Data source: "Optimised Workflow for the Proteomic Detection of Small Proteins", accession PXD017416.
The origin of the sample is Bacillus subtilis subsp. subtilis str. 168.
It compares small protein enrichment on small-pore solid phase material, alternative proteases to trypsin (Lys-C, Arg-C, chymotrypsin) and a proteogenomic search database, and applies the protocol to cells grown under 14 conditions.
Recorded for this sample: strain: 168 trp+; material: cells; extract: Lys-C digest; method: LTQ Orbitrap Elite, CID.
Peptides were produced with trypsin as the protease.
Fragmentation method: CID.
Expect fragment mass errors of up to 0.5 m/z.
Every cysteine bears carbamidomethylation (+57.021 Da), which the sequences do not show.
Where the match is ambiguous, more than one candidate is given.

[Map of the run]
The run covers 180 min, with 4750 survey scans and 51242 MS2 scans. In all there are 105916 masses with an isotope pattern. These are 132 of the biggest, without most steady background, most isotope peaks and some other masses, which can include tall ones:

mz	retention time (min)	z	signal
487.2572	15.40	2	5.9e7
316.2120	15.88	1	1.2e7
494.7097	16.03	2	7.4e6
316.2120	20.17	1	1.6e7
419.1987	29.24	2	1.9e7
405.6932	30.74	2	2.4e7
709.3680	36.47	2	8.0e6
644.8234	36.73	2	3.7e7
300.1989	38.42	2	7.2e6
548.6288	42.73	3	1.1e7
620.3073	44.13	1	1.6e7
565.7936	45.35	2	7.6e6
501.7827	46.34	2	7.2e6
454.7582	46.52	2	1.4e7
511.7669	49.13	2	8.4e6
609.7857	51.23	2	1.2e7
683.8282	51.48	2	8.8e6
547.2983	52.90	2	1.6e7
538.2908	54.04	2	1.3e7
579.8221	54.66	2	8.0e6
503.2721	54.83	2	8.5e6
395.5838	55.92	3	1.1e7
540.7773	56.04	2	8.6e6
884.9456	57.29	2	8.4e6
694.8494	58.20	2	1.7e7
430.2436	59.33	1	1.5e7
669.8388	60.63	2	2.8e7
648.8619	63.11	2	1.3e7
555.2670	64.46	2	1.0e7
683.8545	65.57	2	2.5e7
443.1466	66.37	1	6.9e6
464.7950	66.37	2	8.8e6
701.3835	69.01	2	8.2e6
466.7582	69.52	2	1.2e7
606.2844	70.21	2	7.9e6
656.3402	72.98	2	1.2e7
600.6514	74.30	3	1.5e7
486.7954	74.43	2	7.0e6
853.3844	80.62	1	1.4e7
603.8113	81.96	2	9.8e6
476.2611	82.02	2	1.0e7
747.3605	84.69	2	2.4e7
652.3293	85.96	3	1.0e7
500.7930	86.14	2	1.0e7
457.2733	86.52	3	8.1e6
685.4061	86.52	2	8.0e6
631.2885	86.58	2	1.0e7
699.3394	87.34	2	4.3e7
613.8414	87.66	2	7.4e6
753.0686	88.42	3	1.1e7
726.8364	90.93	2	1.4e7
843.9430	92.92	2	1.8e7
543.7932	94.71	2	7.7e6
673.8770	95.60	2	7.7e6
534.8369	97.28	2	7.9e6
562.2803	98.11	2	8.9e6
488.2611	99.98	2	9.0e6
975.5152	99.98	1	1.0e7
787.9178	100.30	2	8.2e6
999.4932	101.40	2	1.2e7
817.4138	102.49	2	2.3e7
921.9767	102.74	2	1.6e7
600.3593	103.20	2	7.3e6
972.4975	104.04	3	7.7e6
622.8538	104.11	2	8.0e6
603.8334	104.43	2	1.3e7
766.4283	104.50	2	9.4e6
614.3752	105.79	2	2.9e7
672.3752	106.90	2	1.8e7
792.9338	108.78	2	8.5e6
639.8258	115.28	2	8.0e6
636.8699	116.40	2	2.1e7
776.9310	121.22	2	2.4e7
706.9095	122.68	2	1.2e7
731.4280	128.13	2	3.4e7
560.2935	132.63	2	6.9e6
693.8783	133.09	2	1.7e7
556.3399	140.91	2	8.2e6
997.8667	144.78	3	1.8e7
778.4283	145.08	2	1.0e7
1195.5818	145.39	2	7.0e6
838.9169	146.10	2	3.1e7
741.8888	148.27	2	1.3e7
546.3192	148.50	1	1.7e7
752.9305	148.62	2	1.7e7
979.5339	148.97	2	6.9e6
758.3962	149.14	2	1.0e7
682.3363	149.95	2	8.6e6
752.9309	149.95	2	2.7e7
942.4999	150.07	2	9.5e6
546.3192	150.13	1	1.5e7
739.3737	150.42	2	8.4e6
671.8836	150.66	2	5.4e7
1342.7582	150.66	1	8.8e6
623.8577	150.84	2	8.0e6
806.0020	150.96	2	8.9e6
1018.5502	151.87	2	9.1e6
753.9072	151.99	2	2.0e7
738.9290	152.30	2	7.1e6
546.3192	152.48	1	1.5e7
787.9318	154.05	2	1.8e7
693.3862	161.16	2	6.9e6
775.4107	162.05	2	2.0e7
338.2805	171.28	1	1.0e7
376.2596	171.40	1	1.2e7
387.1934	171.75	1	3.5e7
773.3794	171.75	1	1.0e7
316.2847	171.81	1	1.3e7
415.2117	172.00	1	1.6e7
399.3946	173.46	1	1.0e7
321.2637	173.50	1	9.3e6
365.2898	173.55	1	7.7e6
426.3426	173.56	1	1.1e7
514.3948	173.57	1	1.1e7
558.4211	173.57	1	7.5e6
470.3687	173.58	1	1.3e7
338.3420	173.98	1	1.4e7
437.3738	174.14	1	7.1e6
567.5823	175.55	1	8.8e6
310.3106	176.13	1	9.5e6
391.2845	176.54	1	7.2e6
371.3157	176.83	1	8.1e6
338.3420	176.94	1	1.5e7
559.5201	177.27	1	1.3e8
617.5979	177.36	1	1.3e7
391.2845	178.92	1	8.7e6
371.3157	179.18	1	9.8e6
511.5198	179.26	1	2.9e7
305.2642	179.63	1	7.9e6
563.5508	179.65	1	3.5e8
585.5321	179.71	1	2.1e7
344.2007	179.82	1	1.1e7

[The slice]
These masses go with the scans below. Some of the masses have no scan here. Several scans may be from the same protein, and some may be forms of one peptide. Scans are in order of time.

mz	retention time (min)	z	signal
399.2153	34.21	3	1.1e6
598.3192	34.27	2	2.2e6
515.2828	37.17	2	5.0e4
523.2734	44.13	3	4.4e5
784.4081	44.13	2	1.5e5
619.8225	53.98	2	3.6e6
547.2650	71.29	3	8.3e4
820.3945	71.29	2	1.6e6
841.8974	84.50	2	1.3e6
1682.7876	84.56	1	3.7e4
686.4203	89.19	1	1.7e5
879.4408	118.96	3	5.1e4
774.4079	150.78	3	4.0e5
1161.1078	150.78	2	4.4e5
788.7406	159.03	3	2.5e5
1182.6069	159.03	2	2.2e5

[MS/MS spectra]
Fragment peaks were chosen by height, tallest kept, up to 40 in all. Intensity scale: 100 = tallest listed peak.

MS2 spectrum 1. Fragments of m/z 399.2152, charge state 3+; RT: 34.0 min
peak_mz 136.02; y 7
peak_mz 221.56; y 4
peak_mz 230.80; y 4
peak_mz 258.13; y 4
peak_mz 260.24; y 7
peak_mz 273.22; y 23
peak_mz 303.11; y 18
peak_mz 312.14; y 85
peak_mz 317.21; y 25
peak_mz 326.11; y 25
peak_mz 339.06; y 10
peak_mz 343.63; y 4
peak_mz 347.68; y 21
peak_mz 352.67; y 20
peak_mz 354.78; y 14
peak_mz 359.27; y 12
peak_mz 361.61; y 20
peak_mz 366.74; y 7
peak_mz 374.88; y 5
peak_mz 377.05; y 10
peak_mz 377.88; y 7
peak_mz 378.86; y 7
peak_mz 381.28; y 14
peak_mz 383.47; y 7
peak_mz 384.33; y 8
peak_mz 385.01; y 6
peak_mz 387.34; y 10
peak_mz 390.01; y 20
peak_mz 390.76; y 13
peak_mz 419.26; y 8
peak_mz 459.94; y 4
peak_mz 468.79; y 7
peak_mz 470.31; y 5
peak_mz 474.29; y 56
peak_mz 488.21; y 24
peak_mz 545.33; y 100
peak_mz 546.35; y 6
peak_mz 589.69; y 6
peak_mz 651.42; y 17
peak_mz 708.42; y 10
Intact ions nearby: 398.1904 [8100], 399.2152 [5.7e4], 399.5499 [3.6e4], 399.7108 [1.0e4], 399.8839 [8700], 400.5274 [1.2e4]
Peptide candidates:
1. TRETYADVIK (99%)
Identified fragments:
260.24 y2
359.27 y3
474.29 y4
545.33 y5
273.22 y5++
708.42 y6
354.78 y6++
258.13 b2
387.34 b3
488.21 b4
651.42 b5
326.11 b5++
361.61 b6++
419.26 b7++
468.79 b8++
317.21 b5-H2O++
352.67 b6-H2O++
136.02 imm(Y)
546.35 y5 isotope

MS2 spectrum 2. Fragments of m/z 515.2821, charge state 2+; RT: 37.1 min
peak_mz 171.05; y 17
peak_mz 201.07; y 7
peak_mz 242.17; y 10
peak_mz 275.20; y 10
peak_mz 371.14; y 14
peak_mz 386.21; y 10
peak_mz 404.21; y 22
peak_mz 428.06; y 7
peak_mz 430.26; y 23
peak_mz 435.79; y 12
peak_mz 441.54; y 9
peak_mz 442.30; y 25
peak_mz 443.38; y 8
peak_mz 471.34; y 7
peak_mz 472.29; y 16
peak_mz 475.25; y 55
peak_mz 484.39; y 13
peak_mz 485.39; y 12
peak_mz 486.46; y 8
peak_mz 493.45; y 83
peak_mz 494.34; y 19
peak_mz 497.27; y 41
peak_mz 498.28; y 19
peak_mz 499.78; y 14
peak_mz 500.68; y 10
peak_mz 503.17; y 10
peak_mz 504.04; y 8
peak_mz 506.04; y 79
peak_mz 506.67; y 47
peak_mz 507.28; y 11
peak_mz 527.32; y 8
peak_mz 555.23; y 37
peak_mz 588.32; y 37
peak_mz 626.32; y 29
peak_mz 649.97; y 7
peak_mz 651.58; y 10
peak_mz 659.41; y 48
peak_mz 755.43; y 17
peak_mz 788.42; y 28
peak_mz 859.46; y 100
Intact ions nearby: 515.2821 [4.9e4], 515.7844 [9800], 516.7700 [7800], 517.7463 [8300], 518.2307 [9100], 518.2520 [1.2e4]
Peptide candidates: unassigned

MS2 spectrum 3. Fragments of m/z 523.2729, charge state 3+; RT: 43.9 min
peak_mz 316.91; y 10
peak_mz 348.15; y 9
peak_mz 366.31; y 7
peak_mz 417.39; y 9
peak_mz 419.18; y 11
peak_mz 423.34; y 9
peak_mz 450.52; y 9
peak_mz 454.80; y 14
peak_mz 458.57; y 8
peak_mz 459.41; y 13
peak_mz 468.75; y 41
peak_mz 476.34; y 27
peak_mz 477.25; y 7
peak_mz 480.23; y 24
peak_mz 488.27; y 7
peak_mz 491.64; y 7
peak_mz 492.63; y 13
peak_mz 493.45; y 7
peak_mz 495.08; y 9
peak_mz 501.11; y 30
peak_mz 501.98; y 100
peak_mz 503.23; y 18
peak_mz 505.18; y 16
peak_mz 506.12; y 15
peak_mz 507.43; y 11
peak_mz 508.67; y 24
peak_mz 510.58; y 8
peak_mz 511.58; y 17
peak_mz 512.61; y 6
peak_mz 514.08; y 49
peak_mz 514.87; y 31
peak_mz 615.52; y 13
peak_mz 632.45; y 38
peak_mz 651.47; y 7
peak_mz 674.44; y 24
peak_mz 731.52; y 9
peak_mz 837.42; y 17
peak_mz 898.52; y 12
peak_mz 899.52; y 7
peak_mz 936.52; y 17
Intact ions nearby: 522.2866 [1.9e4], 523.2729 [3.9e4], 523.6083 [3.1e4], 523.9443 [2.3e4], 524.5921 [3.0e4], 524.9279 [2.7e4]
Relative to scan 1, this peptide measures about 372.17 Da heavier. Recurring here: scan 1's b4, b5, b7++ and b8++. Shifted by that mass, divided by the ion's charge: that scan's y2 to 632.45 (y5 here), y3 to 731.52 (y6 here), y5++ to 459.41 (y8++ here).
Peptide candidates:
1. TRETYADVIK(+43.01)NSK (70%)
2. anything else (30%)
Identified fragments:
348.15 y3
632.45 y5
316.91 y5++
731.52 y6
366.31 y6++
459.41 y8++
488.27 b4
651.47 b5
837.42 b7
419.18 b7++
936.52 b8
468.75 b8++
450.52 y8-H2O++

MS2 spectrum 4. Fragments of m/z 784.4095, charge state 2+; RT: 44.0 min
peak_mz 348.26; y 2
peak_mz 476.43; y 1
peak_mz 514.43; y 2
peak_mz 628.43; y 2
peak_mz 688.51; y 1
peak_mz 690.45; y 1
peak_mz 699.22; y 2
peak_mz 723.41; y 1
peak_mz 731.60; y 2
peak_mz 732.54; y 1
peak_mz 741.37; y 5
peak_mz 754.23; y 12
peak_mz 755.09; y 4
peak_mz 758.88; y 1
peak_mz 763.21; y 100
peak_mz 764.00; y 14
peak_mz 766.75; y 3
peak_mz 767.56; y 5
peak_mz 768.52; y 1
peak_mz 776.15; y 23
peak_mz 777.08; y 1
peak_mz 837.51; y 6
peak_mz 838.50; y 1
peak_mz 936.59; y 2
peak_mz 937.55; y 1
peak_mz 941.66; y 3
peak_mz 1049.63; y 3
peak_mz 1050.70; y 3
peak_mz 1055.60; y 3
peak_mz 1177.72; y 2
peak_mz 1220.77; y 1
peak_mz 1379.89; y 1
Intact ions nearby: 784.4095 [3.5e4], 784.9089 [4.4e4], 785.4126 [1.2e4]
Peptide candidates:
1. TRETYADVIK(+43.01)NSK (30%)
2. TRETYADVIKNSK(+43.01) (5%)
3. anything else (65%)
Too few site-determining ions to place the modification firmly.
Identified fragments for the first candidate:
348.26 y3
731.60 y6
837.51 b7
936.59 b8
1049.63 b9
1220.77 b10
732.54 y6 isotope
838.50 b7 isotope
937.55 b8 isotope

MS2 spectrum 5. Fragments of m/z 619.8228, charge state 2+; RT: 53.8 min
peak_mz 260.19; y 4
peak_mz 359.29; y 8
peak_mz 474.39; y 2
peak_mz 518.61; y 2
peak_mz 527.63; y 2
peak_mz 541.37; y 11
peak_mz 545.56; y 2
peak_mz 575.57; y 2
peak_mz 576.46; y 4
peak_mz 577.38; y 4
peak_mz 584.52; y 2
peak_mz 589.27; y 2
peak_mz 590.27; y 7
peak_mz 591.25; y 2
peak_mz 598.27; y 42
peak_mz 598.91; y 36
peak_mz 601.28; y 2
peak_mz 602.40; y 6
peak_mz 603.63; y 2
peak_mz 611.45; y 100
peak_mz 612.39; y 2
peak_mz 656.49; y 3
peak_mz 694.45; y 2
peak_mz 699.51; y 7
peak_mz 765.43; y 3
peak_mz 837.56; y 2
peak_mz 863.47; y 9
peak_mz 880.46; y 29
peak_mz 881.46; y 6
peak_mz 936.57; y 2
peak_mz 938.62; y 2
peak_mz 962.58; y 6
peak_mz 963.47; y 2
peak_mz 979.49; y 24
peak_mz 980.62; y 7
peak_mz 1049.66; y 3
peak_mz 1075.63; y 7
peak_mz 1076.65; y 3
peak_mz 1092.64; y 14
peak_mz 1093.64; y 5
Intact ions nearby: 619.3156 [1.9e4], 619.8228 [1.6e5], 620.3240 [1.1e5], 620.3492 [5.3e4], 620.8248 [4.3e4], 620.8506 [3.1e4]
Against scan 1, the neutral mass is about 43.01 Da heavier. The peaks in common include scan 1's y2, y3 and y4. Moved by the same mass: scan 1's b5 to 694.45.
Peptide candidates:
1. (+43.01)-TRETYADVIK (75%)
2. anything else (25%)
Identified fragments:
260.19 y2
359.29 y3
474.39 y4
938.62 y8
694.45 b5
765.43 b6
880.46 b7
979.49 b8
1092.64 b9
863.47 b7-NH3
962.58 b8-NH3
1075.63 b9-NH3
881.46 b7 isotope
963.47 b8-NH3 isotope
980.62 b8 isotope
1093.64 b9 isotope

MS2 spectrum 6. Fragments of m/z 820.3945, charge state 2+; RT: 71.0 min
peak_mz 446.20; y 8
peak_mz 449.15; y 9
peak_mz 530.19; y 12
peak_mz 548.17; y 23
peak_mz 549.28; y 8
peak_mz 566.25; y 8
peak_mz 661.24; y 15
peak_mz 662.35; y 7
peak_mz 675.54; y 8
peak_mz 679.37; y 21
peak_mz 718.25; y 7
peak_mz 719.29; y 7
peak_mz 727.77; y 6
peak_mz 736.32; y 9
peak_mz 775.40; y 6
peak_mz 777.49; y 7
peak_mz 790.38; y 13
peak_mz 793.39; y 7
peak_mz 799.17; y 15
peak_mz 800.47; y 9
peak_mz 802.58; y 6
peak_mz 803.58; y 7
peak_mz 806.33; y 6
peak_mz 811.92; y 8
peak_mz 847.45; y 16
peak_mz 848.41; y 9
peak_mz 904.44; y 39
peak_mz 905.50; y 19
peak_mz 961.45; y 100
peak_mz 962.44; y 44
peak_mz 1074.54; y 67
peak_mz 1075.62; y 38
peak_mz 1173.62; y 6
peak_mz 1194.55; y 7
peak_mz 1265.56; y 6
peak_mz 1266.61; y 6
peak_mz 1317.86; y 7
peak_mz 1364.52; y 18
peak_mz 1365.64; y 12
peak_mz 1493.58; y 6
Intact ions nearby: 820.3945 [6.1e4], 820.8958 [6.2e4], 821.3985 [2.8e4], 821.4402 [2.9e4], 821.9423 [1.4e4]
Peptide candidates:
1. DTYSVIGGGDSAAAVEK (99%)
Identified fragments:
446.20 y4
675.54 y7
790.38 y8
847.45 y9
904.44 y10
961.45 y11
1074.54 y12
1173.62 y13
566.25 b5
679.37 b6
736.32 b7
793.39 b8
1194.55 b13
1265.56 b14
1364.52 b15
1493.58 b16
449.15 b4-H2O
548.17 b5-H2O
661.24 b6-H2O
718.25 b7-H2O
719.29 b7-NH3
775.40 b8-H2O
549.28 b5-H2O isotope
848.41 y9 isotope
905.50 y10 isotope
962.44 y11 isotope
1075.62 y12 isotope
1266.61 b14 isotope
1365.64 b15 isotope

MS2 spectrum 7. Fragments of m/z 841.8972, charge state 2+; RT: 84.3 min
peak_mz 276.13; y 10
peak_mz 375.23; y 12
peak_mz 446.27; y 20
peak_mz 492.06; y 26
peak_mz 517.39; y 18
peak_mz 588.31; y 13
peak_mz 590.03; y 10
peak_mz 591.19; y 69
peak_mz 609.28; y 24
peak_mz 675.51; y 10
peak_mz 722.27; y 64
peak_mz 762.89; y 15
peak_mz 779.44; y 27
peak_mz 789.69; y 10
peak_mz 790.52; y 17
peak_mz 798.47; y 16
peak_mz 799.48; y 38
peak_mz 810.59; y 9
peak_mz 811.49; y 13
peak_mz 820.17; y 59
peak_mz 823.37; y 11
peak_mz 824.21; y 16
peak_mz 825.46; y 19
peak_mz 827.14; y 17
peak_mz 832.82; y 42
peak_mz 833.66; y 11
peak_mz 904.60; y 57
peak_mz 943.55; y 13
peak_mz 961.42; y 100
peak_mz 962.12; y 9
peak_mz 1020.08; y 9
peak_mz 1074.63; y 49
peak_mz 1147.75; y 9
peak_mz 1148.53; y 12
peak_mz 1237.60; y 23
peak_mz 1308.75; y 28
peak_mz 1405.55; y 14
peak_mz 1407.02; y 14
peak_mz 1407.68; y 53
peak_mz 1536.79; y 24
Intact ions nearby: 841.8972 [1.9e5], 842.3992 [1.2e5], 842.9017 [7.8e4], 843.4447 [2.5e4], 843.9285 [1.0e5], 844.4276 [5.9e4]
Against scan 6, the neutral mass is about 43.01 Da heavier. Shared peaks include that scan's y4, y7, y8, y10, y11 and y12. Shifted by that mass: that scan's b5 to 609.28, b6 to 722.27, b7 to 779.44, b13 to 1237.60, b14 to 1308.75.
Peptide candidates:
1. (+43.01)-DTYSVIGGGDSAAAVEK (90%)
Identified fragments:
276.13 y2
375.23 y3
446.27 y4
517.39 y5
588.31 y6
675.51 y7
790.52 y8
904.60 y10
961.42 y11
1074.63 y12
762.89 y16++
609.28 b5
722.27 b6
779.44 b7
1237.60 b13
1308.75 b14
1407.68 b15
1536.79 b16
943.55 y11-H2O
591.19 b5-H2O
1148.53 b12-H2O
832.82 prec-H2O++

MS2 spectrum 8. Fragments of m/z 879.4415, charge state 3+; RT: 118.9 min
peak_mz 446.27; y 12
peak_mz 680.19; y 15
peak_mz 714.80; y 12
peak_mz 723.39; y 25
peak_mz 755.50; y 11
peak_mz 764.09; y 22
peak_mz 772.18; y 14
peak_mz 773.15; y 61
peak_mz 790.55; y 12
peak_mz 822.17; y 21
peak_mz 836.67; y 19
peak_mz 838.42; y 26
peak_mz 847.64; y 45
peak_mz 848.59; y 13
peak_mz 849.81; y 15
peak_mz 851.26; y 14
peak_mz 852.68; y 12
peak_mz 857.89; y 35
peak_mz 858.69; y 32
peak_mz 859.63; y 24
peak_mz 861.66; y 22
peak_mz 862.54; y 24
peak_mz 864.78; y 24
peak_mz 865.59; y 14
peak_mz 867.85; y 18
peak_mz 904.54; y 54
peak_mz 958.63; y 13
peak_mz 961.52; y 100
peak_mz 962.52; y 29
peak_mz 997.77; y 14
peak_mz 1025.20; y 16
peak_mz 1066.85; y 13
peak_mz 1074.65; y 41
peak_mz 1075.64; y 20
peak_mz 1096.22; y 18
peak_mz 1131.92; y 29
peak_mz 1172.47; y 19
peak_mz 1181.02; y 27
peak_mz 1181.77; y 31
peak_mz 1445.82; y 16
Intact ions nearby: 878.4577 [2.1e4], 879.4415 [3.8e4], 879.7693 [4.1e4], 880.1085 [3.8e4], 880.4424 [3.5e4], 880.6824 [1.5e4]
Peptide candidates:
1. AVAEALAEAK(+43.01)DTYSVIGGGDSAAAVEK (40%)
2. anything else (60%)
Identified fragments:
446.27 y4
790.55 y8
847.64 y9
904.54 y10
961.52 y11
1074.65 y12
755.50 b8
838.42 b16++
1025.20 b21++
1096.22 b23++
1131.92 b24++
1181.02 b25++
680.19 b13-H2O++
1445.82 b14-H2O
723.39 b14-H2O++
773.15 b15-H2O++
857.89 b17-H2O++
997.77 b10 or y20-NH3++
848.59 y9 isotope
962.52 y11 isotope
1075.64 y12 isotope

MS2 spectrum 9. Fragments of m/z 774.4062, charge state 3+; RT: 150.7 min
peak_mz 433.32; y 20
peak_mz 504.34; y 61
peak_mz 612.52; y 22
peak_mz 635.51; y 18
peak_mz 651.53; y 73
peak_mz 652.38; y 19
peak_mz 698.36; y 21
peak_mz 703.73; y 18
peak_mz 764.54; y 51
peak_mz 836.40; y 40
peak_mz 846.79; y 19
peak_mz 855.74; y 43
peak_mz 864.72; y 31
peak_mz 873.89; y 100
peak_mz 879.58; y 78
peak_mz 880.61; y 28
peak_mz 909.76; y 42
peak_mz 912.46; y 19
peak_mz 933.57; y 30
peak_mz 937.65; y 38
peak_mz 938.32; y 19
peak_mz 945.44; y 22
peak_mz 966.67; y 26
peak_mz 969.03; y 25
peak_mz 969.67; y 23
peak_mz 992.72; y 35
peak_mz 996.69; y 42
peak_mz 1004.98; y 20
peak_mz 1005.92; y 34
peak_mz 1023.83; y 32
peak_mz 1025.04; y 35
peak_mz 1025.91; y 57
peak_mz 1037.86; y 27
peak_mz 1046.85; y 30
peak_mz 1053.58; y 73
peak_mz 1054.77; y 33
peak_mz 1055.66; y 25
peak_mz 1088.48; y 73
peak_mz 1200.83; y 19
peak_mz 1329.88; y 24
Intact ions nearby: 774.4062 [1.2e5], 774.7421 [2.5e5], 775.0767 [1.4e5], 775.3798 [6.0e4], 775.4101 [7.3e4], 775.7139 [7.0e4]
Peptide candidates:
1. LVVWNGPMGVFEIDLFAQGTK (99%)
Identified fragments:
433.32 y4
504.34 y5
651.53 y6
764.54 y7
879.58 y8
992.72 y9
855.74 y16++
912.46 y17++
1005.92 y18++
612.52 b5
1053.58 b10
1200.83 b11
1329.88 b12
836.40 b15++
909.76 b16++
945.44 b17++
1037.86 b19++
1088.48 b20++
846.79 y16-H2O++
652.38 y6 isotope
880.61 y8 isotope
1054.77 b10 isotope

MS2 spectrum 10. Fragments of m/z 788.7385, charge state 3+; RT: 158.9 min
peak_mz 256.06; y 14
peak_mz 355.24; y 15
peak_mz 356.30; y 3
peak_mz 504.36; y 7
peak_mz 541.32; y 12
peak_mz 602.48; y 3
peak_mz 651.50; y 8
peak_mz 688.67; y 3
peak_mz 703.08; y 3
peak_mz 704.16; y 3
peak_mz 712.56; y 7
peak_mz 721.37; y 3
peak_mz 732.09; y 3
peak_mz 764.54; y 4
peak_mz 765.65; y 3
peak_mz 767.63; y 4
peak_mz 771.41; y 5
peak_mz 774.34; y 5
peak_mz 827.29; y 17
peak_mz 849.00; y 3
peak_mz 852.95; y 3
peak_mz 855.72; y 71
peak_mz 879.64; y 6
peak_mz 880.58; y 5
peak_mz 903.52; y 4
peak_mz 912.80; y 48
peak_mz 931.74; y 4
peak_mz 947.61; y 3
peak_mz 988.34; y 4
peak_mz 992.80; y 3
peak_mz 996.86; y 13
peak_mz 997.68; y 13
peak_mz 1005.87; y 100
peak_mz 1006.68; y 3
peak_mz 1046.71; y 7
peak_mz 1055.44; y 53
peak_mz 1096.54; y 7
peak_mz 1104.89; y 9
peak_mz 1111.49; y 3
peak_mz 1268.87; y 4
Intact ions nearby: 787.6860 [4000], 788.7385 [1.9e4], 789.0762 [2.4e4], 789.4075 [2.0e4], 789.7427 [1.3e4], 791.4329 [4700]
Relative to scan 9, this peptide measures about 43.00 Da heavier. The peaks in common include scan 9's y5, y6, y7, y8, y9, y16++, y17++ and y18++. Moved by the same mass: that scan's b10 to 1096.54.
Peptide candidates:
1. (+43.01)-LVVWNGPMGVFEIDLFAQGTK (90%)
Identified fragments:
504.36 y5
651.50 y6
764.54 y7
879.64 y8
992.80 y9
1268.87 y11
827.29 y15++
855.72 y16++
912.80 y17++
1005.87 y18++
1055.44 y19++
1104.89 y20++
256.06 b2
355.24 b3
541.32 b4
712.56 b6
997.68 b9
1096.54 b10
903.52 y17-H2O++
996.86 y18-H2O++
356.30 b3 isotope

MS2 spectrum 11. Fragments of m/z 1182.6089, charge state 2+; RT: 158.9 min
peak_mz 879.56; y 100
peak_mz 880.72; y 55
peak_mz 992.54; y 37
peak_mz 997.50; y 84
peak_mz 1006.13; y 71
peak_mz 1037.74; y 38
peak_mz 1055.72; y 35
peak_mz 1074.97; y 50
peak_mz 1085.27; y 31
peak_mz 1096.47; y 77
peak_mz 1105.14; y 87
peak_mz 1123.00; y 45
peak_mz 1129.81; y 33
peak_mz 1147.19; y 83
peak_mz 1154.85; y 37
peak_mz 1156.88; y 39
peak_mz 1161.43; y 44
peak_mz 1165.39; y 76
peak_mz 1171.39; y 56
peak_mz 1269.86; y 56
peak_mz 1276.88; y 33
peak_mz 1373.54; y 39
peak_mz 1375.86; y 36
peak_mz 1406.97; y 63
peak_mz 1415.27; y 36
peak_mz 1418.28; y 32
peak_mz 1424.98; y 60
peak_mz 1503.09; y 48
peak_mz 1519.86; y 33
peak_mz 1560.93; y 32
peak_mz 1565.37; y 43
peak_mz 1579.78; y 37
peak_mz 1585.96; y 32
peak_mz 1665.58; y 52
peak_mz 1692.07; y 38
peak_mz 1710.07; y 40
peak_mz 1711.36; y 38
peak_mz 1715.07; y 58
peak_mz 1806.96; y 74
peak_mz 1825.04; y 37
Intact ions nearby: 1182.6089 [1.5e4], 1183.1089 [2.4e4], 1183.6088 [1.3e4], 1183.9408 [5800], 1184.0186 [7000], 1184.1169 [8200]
Peptide candidates:
1. (+43.01)-LVVWNGPMGVFEIDLFAQGTK (35%)
2. anything else (65%)
Identified fragments:
879.56 y8
992.54 y9
1424.98 y13
1710.07 y16
997.50 b9
1096.47 b10
880.72 y8 isotope

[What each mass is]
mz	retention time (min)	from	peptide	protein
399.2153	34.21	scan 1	TRETYADVIK	pgk
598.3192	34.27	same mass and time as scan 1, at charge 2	TRETYADVIK	pgk
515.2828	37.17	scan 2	unknown	-
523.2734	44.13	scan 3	TRETYADVIK(+43.01)NSK (uncertain)	pgk, if the peptide is right
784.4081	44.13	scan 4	TRETYADVIK(+43.01)NSK (only a guess)	pgk, if the peptide is right
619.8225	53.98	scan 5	(+43.01)-TRETYADVIK (uncertain)	pgk, if the peptide is right
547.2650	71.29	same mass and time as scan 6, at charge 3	DTYSVIGGGDSAAAVEK	pgk
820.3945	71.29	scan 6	DTYSVIGGGDSAAAVEK	pgk
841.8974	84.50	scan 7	(+43.01)-DTYSVIGGGDSAAAVEK	pgk
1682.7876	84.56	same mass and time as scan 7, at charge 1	(+43.01)-DTYSVIGGGDSAAAVEK	pgk
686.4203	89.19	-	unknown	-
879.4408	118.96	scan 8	AVAEALAEAK(+43.01)DTYSVIGGGDSAAAVEK (only a guess)	pgk, if the peptide is right
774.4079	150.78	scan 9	LVVWNGPMGVFEIDLFAQGTK	pgk
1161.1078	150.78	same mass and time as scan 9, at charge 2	LVVWNGPMGVFEIDLFAQGTK	pgk
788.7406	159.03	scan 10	(+43.01)-LVVWNGPMGVFEIDLFAQGTK	pgk
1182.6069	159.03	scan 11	(+43.01)-LVVWNGPMGVFEIDLFAQGTK (only a guess)	pgk, if the peptide is right

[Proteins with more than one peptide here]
- Scans 1, 6, 7, 9 and 10: 3 peptides of Phosphoglycerate kinase (pgk, P40924). These scans cover residues 299-308, 312-332 and 343-359 of its 394 residues. Scans 3, 4, 5, 8 and 11 may belong here too.